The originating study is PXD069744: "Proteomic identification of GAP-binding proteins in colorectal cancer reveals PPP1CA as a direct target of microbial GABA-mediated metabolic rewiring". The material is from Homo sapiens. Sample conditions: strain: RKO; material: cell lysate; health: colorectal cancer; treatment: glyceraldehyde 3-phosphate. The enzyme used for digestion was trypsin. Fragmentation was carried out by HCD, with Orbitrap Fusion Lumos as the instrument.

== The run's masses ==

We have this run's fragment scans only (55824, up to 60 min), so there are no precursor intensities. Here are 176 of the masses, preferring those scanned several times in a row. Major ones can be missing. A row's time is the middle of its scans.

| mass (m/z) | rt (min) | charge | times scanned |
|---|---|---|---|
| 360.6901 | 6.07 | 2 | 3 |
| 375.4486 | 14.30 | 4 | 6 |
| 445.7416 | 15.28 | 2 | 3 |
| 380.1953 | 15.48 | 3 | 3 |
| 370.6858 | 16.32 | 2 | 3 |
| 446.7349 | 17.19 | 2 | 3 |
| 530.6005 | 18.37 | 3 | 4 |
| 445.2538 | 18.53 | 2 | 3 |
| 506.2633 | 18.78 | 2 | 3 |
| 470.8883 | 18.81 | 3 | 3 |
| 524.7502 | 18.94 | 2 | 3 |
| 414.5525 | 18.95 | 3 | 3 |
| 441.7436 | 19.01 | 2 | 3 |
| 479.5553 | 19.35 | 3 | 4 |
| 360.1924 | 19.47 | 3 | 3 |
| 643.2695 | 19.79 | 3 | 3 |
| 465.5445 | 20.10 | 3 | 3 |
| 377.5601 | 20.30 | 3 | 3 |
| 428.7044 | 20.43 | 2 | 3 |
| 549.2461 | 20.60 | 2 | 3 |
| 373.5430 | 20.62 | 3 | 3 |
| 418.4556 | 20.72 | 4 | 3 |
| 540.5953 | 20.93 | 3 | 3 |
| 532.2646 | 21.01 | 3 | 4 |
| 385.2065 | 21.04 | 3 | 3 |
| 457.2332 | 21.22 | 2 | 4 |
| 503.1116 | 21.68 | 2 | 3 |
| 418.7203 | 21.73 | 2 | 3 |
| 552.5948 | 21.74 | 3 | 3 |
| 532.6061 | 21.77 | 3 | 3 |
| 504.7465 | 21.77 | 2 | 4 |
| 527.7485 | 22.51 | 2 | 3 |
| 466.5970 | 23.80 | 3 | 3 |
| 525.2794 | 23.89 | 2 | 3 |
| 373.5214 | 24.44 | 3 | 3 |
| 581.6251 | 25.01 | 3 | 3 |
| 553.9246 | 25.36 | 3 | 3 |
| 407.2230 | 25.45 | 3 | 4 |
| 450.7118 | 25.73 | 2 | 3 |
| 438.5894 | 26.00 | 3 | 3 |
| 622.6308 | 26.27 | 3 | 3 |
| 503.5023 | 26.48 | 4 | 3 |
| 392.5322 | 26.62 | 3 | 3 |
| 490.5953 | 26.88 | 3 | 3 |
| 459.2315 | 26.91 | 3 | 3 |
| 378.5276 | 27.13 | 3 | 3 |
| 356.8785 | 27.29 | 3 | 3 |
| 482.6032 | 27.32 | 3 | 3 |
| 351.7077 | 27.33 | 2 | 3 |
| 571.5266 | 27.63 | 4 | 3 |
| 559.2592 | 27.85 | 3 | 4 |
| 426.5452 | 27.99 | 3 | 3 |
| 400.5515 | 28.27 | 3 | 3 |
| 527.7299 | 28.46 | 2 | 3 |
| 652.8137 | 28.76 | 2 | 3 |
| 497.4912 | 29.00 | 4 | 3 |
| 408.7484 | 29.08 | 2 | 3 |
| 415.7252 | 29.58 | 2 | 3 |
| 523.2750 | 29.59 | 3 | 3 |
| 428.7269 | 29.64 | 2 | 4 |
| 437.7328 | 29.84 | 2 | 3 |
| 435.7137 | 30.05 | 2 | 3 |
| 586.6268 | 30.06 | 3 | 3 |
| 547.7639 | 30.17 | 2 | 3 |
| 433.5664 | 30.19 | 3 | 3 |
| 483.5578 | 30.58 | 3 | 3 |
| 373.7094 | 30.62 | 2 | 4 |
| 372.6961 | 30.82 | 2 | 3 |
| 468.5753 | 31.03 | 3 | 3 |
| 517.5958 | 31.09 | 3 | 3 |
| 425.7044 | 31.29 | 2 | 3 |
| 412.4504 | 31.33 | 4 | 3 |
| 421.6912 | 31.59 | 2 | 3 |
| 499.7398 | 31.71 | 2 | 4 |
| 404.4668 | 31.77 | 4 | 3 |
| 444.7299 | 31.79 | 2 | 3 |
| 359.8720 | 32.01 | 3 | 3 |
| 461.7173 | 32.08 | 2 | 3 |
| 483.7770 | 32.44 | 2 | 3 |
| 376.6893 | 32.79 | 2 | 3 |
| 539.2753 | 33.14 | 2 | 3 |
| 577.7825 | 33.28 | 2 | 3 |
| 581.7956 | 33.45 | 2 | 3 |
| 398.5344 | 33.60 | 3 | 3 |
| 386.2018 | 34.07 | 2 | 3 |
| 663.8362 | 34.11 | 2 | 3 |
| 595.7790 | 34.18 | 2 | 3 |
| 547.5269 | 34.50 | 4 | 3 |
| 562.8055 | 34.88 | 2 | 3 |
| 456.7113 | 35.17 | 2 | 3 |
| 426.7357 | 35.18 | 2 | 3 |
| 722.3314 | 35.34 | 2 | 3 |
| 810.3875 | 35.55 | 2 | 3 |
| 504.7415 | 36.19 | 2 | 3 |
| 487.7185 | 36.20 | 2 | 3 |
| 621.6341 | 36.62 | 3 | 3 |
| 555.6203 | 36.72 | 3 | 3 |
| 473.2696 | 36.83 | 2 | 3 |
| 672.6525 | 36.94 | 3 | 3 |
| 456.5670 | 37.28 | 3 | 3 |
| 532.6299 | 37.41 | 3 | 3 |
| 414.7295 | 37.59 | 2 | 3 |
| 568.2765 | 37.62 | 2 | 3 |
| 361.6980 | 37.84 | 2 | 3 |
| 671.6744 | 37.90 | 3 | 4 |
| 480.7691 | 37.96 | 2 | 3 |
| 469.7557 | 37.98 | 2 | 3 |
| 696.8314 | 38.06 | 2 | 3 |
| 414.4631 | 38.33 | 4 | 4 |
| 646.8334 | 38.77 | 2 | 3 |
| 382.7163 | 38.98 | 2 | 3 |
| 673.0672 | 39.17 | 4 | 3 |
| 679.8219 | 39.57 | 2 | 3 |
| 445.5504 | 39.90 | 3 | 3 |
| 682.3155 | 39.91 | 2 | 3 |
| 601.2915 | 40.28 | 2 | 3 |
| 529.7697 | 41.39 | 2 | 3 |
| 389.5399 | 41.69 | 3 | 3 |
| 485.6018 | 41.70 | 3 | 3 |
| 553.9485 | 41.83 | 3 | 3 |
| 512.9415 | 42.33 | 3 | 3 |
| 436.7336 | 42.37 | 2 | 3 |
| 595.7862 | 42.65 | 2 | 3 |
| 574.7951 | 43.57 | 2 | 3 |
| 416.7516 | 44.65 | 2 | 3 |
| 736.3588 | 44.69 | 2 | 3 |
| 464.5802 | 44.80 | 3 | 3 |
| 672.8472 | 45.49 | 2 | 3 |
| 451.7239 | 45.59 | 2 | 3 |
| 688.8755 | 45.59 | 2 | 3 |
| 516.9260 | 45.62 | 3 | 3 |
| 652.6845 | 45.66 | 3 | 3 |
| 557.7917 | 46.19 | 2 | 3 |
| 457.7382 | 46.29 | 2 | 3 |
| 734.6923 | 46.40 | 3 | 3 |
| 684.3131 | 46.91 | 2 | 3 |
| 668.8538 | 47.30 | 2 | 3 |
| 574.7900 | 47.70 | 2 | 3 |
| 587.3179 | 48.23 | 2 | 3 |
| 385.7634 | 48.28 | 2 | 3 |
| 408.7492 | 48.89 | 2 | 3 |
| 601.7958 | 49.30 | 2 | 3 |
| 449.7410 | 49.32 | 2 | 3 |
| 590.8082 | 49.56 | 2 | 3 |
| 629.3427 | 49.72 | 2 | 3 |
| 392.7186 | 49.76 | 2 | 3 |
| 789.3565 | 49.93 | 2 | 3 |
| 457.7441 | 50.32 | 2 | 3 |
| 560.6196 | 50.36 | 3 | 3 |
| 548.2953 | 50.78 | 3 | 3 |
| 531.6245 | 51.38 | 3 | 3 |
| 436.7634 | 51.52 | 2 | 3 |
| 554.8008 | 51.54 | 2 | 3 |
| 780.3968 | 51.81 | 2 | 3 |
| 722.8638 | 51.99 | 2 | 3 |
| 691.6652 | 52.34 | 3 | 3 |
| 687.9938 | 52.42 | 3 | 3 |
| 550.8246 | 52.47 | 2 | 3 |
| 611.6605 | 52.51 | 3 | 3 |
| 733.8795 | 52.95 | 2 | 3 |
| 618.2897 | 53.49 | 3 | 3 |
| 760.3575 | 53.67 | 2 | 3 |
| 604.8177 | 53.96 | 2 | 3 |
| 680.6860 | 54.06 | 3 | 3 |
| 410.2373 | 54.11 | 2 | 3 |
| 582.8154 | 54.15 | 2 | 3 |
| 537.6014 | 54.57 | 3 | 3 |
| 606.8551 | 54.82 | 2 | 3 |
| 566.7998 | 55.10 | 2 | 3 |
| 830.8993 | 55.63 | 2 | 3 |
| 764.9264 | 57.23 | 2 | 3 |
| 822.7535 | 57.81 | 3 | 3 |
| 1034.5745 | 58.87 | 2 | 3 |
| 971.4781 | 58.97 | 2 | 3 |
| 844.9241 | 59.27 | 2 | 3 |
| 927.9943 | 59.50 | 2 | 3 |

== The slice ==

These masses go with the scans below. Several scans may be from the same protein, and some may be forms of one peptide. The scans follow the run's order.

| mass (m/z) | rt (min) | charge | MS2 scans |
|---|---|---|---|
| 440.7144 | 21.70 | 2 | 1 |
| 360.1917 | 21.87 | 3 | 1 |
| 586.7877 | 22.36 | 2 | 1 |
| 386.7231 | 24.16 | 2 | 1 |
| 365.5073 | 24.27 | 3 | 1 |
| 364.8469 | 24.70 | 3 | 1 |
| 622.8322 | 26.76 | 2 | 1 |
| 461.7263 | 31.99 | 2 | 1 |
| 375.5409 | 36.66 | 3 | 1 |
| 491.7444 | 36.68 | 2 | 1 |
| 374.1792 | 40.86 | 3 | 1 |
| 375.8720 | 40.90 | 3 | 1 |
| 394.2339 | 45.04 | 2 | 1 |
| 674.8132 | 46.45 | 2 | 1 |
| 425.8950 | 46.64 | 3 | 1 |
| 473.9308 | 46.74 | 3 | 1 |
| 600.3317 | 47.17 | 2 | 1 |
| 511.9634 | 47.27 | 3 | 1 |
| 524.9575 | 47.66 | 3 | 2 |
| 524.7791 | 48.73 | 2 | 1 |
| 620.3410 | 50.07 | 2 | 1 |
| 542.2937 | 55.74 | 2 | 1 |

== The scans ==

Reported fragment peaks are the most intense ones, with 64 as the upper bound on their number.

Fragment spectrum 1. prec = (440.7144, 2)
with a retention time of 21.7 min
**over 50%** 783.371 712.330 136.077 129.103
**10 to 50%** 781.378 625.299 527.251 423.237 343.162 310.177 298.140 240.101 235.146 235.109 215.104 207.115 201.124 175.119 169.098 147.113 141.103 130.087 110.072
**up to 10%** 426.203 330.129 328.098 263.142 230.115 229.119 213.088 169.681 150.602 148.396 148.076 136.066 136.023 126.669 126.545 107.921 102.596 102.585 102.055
Peak labels: a2 at 141.103; b2 at 169.098; y1 at 175.119; b4 at 343.162; y3 at 423.237; y5 at 625.299; y6 at 712.330; y7 at 783.371
Best hit: PASSDFTR, 0.99
From: RRP12-like protein (RRP12, Q5JTH9)

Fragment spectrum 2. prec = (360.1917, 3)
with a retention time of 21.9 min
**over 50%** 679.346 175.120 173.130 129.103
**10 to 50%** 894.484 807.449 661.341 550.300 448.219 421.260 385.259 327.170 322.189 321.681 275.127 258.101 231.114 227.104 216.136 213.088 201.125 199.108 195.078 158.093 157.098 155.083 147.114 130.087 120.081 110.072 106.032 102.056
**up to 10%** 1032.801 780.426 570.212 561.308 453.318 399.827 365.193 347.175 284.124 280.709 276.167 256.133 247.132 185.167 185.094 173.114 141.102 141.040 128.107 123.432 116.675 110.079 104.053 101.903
Peak labels: immonium E at 102.056; immonium F at 120.081; a2 at 157.098; y1-17 at 158.093; y1 at 175.120; b2 at 185.094; b5-18^2 at 256.133; y2 at 322.189; y3 at 421.260; y4 at 550.300; y5-18 at 661.341; y5 at 679.346; y6 at 807.449; y7 at 894.484
Best hit: SPSKEEVFR, 0.99
From: Oxygen-dependent coproporphyrinogen-III oxidase, mitochondrial (CPOX, P36551)

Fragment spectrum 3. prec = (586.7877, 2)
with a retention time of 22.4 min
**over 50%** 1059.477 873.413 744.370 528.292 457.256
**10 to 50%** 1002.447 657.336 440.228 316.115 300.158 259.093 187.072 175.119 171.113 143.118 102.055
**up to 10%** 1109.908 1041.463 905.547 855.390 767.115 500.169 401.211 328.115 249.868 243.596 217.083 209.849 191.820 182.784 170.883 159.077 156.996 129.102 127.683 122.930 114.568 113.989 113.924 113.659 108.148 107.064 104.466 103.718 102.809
Peak labels: immonium E at 102.055; a2 at 143.118; int(GE-28) at 159.077; b2 at 171.113; y1 at 175.119; int(GE) at 187.072; int(ES) at 217.083; int(EE) at 259.093; b3 at 300.158; int(GEE) at 316.115; y4-17 at 440.228; y4 at 457.256; y5 at 528.292; y6 at 657.336; y7 at 744.370; y8 at 873.413; y9 at 1002.447; y10-18 at 1041.463; y10 at 1059.477
Best hit: LGEESEAPGQR, 0.99
From: Eukaryotic translation initiation factor 4 gamma 1 (EIF4G1, Q04637)

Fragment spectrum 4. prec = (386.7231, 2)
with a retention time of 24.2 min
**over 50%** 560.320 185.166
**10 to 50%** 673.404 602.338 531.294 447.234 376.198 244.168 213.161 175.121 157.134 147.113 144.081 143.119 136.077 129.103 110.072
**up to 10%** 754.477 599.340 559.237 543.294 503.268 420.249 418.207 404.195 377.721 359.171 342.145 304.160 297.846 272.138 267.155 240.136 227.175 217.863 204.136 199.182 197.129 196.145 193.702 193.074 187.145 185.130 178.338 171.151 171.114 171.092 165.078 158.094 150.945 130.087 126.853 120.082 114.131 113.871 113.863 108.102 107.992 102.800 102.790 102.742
Peak labels: y1-18 at 129.103; y1-17 at 130.087; a2 at 143.119; y1 at 147.113; b2 at 171.114; y2 at 244.168; precursor-18^2 at 377.721; y3 at 404.195; y4 at 503.268; y5 at 602.338
Best hit: AVVVC(+57.02)PK, 0.80
From: Heterogeneous nuclear ribonucleoprotein U (HNRNPU, Q00839), if the peptide is right

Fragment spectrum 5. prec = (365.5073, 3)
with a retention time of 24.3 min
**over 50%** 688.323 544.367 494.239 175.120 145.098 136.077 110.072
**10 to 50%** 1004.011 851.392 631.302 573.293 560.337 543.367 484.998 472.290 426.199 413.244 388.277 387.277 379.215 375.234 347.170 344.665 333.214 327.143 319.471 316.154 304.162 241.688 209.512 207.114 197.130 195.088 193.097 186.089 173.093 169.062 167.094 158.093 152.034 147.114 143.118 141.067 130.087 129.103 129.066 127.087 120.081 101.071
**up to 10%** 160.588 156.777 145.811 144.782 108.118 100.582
Peak labels: immonium H at 110.072; immonium F at 120.081; immonium Y at 136.077; a2 at 145.098; int(GH-28) at 167.094; b2 at 173.093; int(GH) at 195.088; y5^2 at 316.154; y6^2 at 344.665; y3 at 347.170; y7^2 at 426.199; y4 at 494.239; y5 at 631.302; y6 at 688.323; y7 at 851.392
Best hit: TAAYGHFGRD, 0.99
From: S-adenosylmethionine synthase isoform type-2 (MAT2A, P31153)

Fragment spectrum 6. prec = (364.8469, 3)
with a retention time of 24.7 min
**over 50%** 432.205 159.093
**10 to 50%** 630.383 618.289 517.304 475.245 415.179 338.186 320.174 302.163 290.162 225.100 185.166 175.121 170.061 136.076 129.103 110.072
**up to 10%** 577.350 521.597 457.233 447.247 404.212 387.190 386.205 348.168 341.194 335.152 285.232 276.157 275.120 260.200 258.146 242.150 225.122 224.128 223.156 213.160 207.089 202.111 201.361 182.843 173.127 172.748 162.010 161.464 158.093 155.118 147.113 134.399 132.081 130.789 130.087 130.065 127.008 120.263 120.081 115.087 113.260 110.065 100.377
Peak labels: immonium H at 110.072; y1-17 at 158.093; immonium W at 159.093; y1 at 175.121; b2-18 at 207.089; b2 at 225.100; b3-18 at 320.174; y2 at 335.152; b3 at 338.186; y3-17 at 415.179; y3 at 432.205; b4-18 at 457.233; b4 at 475.245; y4 at 618.289
Best hit: HSIHWPC(+57.02)R, 0.99
From: X-ray repair cross-complementing protein 5 (XRCC5, P13010)

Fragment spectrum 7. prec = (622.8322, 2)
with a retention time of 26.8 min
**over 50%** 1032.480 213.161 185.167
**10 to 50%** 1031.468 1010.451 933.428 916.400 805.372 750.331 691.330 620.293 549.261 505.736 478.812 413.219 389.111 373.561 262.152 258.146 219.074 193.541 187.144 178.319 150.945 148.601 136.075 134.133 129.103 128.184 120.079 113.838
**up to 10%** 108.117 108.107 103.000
Peak labels: y1-18 at 129.103; a2 at 185.167; b2 at 213.161; y2-18 at 258.146; int(VQNA) at 413.219; y5 at 549.261; y6 at 620.293; y7 at 691.330; y8 at 805.372; y9-17 at 916.400; y9 at 933.428; y10 at 1032.480
Best hit: VLVQNAAGSQ(+0.98)EK, 0.95
From: Talin-1 (TLN1, Q9Y490)

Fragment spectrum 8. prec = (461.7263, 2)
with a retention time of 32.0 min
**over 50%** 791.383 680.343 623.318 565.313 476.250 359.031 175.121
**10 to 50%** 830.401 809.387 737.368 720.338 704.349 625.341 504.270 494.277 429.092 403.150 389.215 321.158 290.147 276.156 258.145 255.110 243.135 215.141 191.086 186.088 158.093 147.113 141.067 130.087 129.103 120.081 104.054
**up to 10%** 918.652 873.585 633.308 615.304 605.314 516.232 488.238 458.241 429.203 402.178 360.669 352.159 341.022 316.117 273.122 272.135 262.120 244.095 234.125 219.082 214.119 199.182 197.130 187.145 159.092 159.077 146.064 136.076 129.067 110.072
Peak labels: immonium F at 120.081; a3 at 158.093; y1 at 175.121; b3 at 186.088; y2-18 at 272.135; y2-17 at 273.122; y2 at 290.147; y6-17^2 at 360.669; y3 at 389.215; y4-18 at 458.241; y4 at 476.250; b6-18 at 516.232; y5-18 at 605.314; b7-18 at 615.304; y5 at 623.318; b7 at 633.308; y6-17 at 720.338; y6 at 737.368; y7-17 at 791.383
Best hit: GGANFSVDR, 0.99
From: Oxygen-dependent coproporphyrinogen-III oxidase, mitochondrial (CPOX, P36551)

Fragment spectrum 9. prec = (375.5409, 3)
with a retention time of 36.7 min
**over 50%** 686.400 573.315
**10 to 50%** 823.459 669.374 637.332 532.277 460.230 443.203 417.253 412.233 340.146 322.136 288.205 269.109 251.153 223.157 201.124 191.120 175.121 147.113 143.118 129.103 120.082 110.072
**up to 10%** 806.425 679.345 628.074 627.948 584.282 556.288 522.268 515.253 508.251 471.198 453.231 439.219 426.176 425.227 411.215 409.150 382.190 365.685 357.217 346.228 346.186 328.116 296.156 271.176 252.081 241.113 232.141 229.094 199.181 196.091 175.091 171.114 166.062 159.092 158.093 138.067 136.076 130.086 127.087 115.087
Peak labels: immonium H at 110.072; a2 at 143.118; y1-17 at 158.093; b2 at 171.114; y1 at 175.121; int(HI-28) at 223.157; int(NN) at 229.094; y2 at 232.141; int(MH-28) at 241.113; int(HI) at 251.153; int(MH) at 269.109; int(AMH) at 340.146; y3 at 346.186; y7^2 at 412.233; b4 at 439.219; y4-17 at 443.203; int(AMHI) at 453.231; y4 at 460.230; y5-17 at 556.288; y5 at 573.315; y6-17 at 669.374; y6 at 686.400; y7-17 at 806.425; y7 at 823.459
Best hit: VAMHILNNGR, 0.99
From: Very long-chain specific acyl-CoA dehydrogenase, mitochondrial (ACADVL, P49748)

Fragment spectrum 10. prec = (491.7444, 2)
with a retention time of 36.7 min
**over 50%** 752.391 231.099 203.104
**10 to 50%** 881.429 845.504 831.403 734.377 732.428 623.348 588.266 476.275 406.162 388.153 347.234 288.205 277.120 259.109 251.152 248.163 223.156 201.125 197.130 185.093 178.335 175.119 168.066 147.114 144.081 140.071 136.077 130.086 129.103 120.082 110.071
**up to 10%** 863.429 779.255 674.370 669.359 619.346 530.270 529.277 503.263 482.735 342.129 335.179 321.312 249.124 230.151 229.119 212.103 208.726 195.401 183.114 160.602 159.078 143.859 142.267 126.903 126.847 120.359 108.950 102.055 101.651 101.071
Peak labels: immonium E at 102.055; immonium F at 120.082; y1-18 at 129.103; y1-17 at 130.086; y1 at 147.114; int(VT-18) at 183.114; int(VT) at 201.125; a2 at 203.104; int(EV) at 229.119; y2-18 at 230.151; b2 at 231.099; y2 at 248.163; int(EF-28) at 249.124; int(EF-18) at 259.109; int(EF) at 277.120; b3-18 at 342.129; y3 at 347.234; int(EEF-18) at 388.153; int(EEF) at 406.162; y4 at 476.275; precursor-18^2 at 482.735; y5 at 623.348; y6-18 at 734.377; y6 at 752.391; y7-18 at 863.429; y7 at 881.429
Best hit: TEEFEVTK, 0.99
From: Myeloid-derived growth factor (MYDGF, Q969H8)

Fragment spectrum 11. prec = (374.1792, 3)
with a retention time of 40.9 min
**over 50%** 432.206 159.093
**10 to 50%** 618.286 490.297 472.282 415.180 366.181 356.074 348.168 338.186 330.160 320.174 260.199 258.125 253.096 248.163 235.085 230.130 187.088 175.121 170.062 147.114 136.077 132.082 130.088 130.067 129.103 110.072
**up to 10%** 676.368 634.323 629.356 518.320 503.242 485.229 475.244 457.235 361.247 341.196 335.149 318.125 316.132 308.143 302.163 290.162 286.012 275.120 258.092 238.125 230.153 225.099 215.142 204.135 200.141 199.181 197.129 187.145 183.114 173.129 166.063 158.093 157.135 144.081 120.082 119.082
Relative to scan 6, this peptide measures about 28.00 Da heavier. Shared peaks include that scan's y1, y2, y3 and y4. Shifted by that mass: that scan's b2 to 253.096, b3 to 366.181, b4 to 503.242.
Peak labels: immonium H at 110.072; y1-17 at 158.093; immonium W at 159.093; b1 at 166.063; y1 at 175.121; a2 at 225.099; b2-18 at 235.085; b2 at 253.096; int(PC(+57.02)) at 258.092; y2-17 at 318.125; y2 at 335.149; a3 at 338.186; b3-18 at 348.168; b3 at 366.181; y3-17 at 415.180; y3 at 432.206; a4 at 475.244; b4-18 at 485.229; b4 at 503.242; y4 at 618.286
Best hit: (+27.99)-HSIHWPC(+57.02)R, 0.90
From: X-ray repair cross-complementing protein 5 (XRCC5, P13010)

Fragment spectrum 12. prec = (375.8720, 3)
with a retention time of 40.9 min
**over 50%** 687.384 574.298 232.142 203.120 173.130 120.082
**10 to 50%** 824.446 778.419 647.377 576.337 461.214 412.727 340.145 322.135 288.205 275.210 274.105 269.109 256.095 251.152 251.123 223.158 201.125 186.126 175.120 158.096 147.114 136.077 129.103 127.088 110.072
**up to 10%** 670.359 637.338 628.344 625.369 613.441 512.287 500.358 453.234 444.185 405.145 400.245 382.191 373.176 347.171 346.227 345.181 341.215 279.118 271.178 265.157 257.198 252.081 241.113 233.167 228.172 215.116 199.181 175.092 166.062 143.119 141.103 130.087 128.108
Relative to scan 9, this peptide measures about 0.99 Da heavier. Shared peaks include that scan's y1 and y2. Moved by the same mass: that scan's y3 to 347.171, y4 to 461.214, y5 to 574.298, y6 to 687.384, y7 to 824.446.
Peak labels: immonium H at 110.072; a2 at 143.119; y1-17 at 158.096; y1 at 175.120; y2-17 at 215.116; y2 at 232.142; int(AMH) at 340.145; y3 at 347.171; int(MHI) at 382.191; y7^2 at 412.727; y4-17 at 444.185; int(AMHI) at 453.234; y4 at 461.214; y5 at 574.298; b6-18 at 647.377; y6-17 at 670.359; y6 at 687.384; y7 at 824.446
Best hit: VAMHILNN(+0.98)GR, 0.90
From: Very long-chain specific acyl-CoA dehydrogenase, mitochondrial (ACADVL, P49748)

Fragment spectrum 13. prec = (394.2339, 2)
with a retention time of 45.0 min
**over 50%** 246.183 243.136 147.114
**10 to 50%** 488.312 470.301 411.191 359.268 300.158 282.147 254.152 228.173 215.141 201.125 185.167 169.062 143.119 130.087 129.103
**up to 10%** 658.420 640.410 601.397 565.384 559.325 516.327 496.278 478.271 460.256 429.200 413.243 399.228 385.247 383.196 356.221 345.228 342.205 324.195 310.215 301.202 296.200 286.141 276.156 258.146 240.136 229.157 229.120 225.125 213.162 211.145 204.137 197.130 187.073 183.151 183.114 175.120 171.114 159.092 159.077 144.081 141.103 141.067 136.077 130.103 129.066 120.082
Peak labels: y1-18 at 129.103; y1-17 at 130.087; int(GL-28) at 143.119; y1 at 147.114; a2 at 159.077; b2-18 at 169.062; int(GL) at 171.114; int(IV-28) at 185.167; b2 at 187.073; int(IV) at 213.162; int(LE-28) at 215.141; int(LE-18) at 225.125; y2-18 at 228.173; y2-17 at 229.157; int(LE) at 243.136; y2 at 246.183; b3-18 at 282.147; b3 at 300.158; y5^2 at 301.202; int(EIV-18) at 324.195; int(EIV) at 342.205; int(LEI) at 356.221; y3 at 359.268; b4-18 at 411.191; int(GLEI) at 413.243; b4 at 429.200; y4-18 at 470.301; y4 at 488.312; y5 at 601.397; y6-18 at 640.410; y6 at 658.420
Best hit: EGLEIVK, 0.99
From: X-ray repair cross-complementing protein 5 (XRCC5, P13010)

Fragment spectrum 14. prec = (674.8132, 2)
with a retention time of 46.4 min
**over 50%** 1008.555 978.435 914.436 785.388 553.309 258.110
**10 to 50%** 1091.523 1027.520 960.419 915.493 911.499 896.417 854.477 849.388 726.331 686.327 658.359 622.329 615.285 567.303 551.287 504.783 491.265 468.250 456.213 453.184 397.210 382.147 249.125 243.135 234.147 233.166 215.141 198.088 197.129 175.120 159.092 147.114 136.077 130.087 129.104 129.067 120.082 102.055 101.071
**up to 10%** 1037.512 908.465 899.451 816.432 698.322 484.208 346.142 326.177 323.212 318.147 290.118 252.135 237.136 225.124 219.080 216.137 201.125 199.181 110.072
Peak labels: a2 at 101.071; immonium E at 102.055; b2 at 129.067; y1-18 at 129.104; y1-17 at 130.087; immonium Y at 136.077; y1 at 147.114; y2-18 at 216.137; y2 at 234.147; b3 at 258.110; int(AM(+15.99)A) at 290.118; int(YAM(+15.99)) at 382.147; y3 at 397.210; int(YAM(+15.99)A) at 453.184; y4 at 468.250; y5-64 at 551.287; y5 at 615.285; y6-64 at 622.329; y6 at 686.327; y7-64 at 785.388; y7 at 849.388; y8-64 at 914.436; y8-18 at 960.419; y8 at 978.435; y9-64 at 1027.520; y9 at 1091.523
Best hit: GAEIEYAM(+15.99)AYSK, 0.99
From: Myeloid-derived growth factor (MYDGF, Q969H8)

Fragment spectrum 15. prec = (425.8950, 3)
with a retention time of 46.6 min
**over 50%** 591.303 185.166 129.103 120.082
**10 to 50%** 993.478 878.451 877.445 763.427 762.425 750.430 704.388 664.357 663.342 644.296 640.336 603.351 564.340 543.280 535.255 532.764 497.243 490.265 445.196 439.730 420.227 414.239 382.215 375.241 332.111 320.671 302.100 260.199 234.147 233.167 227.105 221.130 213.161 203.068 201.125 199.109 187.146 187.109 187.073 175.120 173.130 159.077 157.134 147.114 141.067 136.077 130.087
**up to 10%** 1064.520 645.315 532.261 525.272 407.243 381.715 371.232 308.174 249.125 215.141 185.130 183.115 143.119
Peak labels: y1-18 at 129.103; y1-17 at 130.087; y1 at 147.114; a2 at 185.166; b2 at 213.161; y2 at 234.147; int(ADN(+0.98)) at 302.100; y6^2 at 381.715; y3 at 420.227; y9^2 at 532.261; y4 at 535.255; y6 at 762.425; y7 at 877.445
Best hit: VIADN(+0.98)VKDWSK, 0.99
From: Triosephosphate isomerase (TPI1, P60174)

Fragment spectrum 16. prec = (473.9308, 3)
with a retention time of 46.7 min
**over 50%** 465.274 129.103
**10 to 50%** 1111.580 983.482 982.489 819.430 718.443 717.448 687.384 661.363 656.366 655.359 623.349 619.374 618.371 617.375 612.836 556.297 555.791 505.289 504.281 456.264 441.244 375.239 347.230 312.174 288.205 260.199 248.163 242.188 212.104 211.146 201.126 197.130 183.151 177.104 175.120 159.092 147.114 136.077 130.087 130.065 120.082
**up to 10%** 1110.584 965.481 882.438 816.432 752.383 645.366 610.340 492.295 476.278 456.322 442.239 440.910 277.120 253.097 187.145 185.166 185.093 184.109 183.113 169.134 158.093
Against scan 10, this peptide measures about 437.30 Da heavier. The peaks in common include scan 10's y1, y2, y3, y4, y5 and y6.
Peak labels: immonium F at 120.082; y1-18 at 129.103; y1-17 at 130.087; y1 at 147.114; a2 at 169.134; b2 at 197.130; b4-17^2 at 211.146; y2 at 248.163; y5^2 at 312.174; y3 at 347.230; y11^3 at 440.910; y4 at 476.278; y9^2 at 555.791; y9^2 13C at 556.297; y5 at 623.349; y6 at 752.383; y8 at 982.489; y9 at 1110.584
Best hit: VPLKTEEFEVTK, 0.99
From: Myeloid-derived growth factor (MYDGF, Q969H8)

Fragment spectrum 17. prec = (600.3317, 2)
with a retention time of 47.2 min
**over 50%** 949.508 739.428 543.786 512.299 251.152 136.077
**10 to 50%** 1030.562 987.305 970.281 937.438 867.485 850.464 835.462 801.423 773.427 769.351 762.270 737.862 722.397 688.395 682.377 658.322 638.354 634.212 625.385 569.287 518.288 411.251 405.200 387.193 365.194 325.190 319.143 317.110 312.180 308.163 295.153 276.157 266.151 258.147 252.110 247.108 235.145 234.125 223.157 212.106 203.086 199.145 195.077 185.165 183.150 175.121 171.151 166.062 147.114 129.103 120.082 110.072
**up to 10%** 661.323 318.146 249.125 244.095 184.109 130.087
Peak labels: immonium H at 110.072; immonium F at 120.082; y1-18 at 129.103; y1-17 at 130.087; y1 at 147.114; a2 at 223.157; b2 at 251.152; y2-18 at 258.147; y2 at 276.157; int(NFG) at 319.143; b3 at 365.194; y3-18 at 387.193; y3 at 405.200; y4 at 518.288; y9^2 at 543.786; b5 at 569.287; b6 at 682.377; y6 at 688.395; y7 at 835.462; y8 at 949.508
Best hit: IHNFGLIQ(+0.98)EK, 0.99
From: Very long-chain specific acyl-CoA dehydrogenase, mitochondrial (ACADVL, P49748)

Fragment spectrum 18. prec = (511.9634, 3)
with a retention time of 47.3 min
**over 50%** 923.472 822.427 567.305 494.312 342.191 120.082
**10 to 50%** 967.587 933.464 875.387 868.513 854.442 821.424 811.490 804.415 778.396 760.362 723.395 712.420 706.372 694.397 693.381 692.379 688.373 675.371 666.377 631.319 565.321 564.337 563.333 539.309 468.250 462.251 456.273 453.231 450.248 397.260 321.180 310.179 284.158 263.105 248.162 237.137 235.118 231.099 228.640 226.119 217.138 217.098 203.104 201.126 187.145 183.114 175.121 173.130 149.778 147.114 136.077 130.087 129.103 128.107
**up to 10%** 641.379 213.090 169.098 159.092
Peak labels: immonium F at 120.082; y1-18 at 129.103; y1-17 at 130.087; y1 at 147.114; b5^2 at 284.158; b3 at 342.191; y3 at 397.260; int(AFPH) at 453.231; y4 at 494.312; a5 at 539.309; b5 at 567.305; y5 at 641.379; b6 at 666.377; b13^2 at 694.397; b7-17 at 706.372; y6 at 712.420; b7 at 723.395; y7 at 811.490; y8 at 868.513; y9 at 967.587
Best hit: RANPQVGVAFPHIK, 0.99
From: X-ray repair cross-complementing protein 5 (XRCC5, P13010)

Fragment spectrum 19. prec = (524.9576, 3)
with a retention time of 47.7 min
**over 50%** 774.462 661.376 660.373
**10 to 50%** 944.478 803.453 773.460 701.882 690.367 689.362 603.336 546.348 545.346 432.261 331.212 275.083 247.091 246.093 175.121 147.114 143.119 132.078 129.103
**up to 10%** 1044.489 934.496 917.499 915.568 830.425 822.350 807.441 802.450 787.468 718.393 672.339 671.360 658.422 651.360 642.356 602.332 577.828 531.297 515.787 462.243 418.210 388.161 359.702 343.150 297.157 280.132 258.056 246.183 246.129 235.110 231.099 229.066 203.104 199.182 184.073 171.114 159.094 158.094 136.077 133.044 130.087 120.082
Compared with scan 13, this peptide measures about 785.40 Da heavier. Recurring here: scan 13's y1, y2 and y6.
Peak labels: y1-18 at 129.103; y1-17 at 130.087; a2 at 143.119; y1 at 147.114; b2 at 171.114; y2 at 246.183; y10-18^2 at 577.828; y11-18^2 at 642.356; y11^2 at 651.360; y6 at 658.422; y12^2 at 701.882; y7 at 787.468; y8 at 915.568
Best hit: GITEQ(+0.98)QKEGLEIVK, 0.50; alternatively GITEQQ(+0.98)KEGLEIVK, 0.35
The doubt is over which residue is modified.
From: X-ray repair cross-complementing protein 5 (XRCC5, P13010)

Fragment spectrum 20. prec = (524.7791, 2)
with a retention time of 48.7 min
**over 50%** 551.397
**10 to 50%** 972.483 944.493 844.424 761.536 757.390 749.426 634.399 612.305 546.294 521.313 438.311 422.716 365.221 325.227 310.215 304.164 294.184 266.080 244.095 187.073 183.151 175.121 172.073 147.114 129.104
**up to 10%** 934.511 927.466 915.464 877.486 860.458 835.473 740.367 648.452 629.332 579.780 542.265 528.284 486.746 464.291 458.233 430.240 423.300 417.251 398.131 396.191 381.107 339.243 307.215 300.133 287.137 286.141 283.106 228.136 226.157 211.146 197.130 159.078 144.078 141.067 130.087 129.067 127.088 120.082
Peak labels: immonium F at 120.082; y1-18 at 129.104; y1-17 at 130.087; a2 at 144.078; y1 at 147.114; b2 at 172.073; int(GVA) at 228.136; b3-17 at 283.106; int(DLG) at 286.141; y2 at 294.184; b3 at 300.133; y3 at 365.221; b4-17 at 398.131; y8-18^2 at 430.240; y4 at 464.291; y5 at 521.313; y6 at 634.399; y7 at 749.426; y8-17 at 860.458; y8 at 877.486; y9 at 934.511
Best hit: NGQDLGVAFK, 0.99
From: Heterogeneous nuclear ribonucleoprotein U (HNRNPU, Q00839)

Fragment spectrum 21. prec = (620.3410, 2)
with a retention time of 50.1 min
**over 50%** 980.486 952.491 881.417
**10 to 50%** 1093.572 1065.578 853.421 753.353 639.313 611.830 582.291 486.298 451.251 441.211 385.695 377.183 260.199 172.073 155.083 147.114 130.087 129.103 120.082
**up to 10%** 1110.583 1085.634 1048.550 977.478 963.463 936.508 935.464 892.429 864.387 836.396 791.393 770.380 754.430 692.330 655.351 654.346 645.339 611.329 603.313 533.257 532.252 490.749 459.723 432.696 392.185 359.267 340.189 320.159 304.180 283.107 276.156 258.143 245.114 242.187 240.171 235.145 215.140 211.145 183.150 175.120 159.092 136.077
Peak labels: immonium F at 120.082; y1-18 at 129.103; y1-17 at 130.087; y1 at 147.114; int(GN) at 172.073; y2-18 at 242.187; y2 at 260.199; b2 at 304.180; b5^2 at 320.159; y3 at 359.267; b6^2 at 377.183; b7-17^2 at 432.696; b7^2 at 441.211; b3 at 451.251; b8^2 at 490.749; b4 at 582.291; precursor-18^2 at 611.329; precursor-17^2 at 611.830; b5 at 639.313; b6 at 753.353; a7 at 853.421; b7-17 at 864.387; b7 at 881.417; y8 at 936.508; a8 at 952.491; b8-17 at 963.463; b8 at 980.486; a9 at 1065.578; b9 at 1093.572
Best hit: RFFMGNQVLK, 0.99
From: X-ray repair cross-complementing protein 5 (XRCC5, P13010)

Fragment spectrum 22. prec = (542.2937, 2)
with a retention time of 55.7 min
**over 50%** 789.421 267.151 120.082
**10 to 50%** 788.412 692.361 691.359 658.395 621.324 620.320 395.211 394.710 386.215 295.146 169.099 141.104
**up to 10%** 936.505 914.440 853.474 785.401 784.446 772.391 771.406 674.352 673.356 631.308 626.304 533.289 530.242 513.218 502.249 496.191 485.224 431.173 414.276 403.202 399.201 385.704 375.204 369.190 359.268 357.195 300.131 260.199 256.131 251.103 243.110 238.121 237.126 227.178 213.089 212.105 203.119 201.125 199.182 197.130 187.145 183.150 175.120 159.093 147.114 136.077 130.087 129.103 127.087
Relative to scan 21, this peptide measures about 156.09 Da lighter. Shared peaks include scan 21's y1, y2, y3 and y8.
Peak labels: immonium F at 120.082; y1-18 at 129.103; y1-17 at 130.087; y1 at 147.114; int(NQ) at 243.110; y2 at 260.199; a2 at 267.151; b2 at 295.146; int(GNQ) at 300.131; y3 at 359.268; int(GNQV) at 399.201; int(MGNQ) at 431.173; precursor-18^2 at 533.289; y6 at 658.395; y8 at 936.505
Best hit: FFMGNQVLK, 0.99
From: X-ray repair cross-complementing protein 5 (XRCC5, P13010)
Likely interfering peptide: FFPASFPNR/2 at m/z 541.78, with y1 at 175.120; y3 at 386.215; y5 at 620.320; y6 at 691.359; y7 at 788.412

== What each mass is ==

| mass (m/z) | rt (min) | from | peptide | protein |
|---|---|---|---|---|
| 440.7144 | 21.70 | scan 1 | PASSDFTR | RRP12 |
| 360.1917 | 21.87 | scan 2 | SPSKEEVFR | CPOX |
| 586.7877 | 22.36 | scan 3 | LGEESEAPGQR | EIF4G1 |
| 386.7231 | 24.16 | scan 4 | AVVVC(+57.02)PK (uncertain) | HNRNPU, if the peptide is right |
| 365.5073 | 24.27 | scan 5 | TAAYGHFGRD | MAT2A |
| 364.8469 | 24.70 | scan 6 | HSIHWPC(+57.02)R | XRCC5 |
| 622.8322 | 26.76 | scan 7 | VLVQNAAGSQ(+0.98)EK | TLN1 |
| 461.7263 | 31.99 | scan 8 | GGANFSVDR | CPOX |
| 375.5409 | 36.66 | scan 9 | VAMHILNNGR | ACADVL |
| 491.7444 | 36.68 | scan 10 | TEEFEVTK | MYDGF |
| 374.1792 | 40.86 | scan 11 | (+27.99)-HSIHWPC(+57.02)R | XRCC5 |
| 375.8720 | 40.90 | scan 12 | VAMHILNN(+0.98)GR | ACADVL |
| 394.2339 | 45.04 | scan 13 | EGLEIVK | XRCC5 |
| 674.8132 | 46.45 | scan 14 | GAEIEYAM(+15.99)AYSK | MYDGF |
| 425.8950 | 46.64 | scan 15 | VIADN(+0.98)VKDWSK | TPI1 |
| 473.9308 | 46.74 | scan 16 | VPLKTEEFEVTK | MYDGF |
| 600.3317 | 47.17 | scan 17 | IHNFGLIQ(+0.98)EK | ACADVL |
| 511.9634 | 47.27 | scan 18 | RANPQVGVAFPHIK | XRCC5 |
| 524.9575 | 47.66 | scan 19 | GITEQ(+0.98)QKEGLEIVK (site uncertain) | XRCC5 |
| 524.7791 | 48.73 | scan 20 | NGQDLGVAFK | HNRNPU |
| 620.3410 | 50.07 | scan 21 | RFFMGNQVLK | XRCC5 |
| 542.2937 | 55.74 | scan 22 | FFMGNQVLK | XRCC5 |

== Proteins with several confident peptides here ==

- Scans 2 and 8: 2 peptides of Oxygen-dependent coproporphyrinogen-III oxidase, mitochondrial (CPOX, P36551). These scans cover residues 172-180 and 344-352 of its 454 residues.
- Scans 6, 11, 13, 18, 19, 21 and 22: 6 peptides of X-ray repair cross-complementing protein 5 (XRCC5, P13010). These scans cover residues 196-209, 243-250, 354-363 and 400-413 of its 732 residues.
- Scans 9, 12 and 17: 2 peptides of Very long-chain specific acyl-CoA dehydrogenase, mitochondrial (ACADVL, P49748). These scans cover residues 332-341 and 373-382 of its 655 residues.
- Scans 10, 14 and 16: 3 peptides of Myeloid-derived growth factor (MYDGF, Q969H8). These scans cover residues 114-125 and 134-145 of its 173 residues.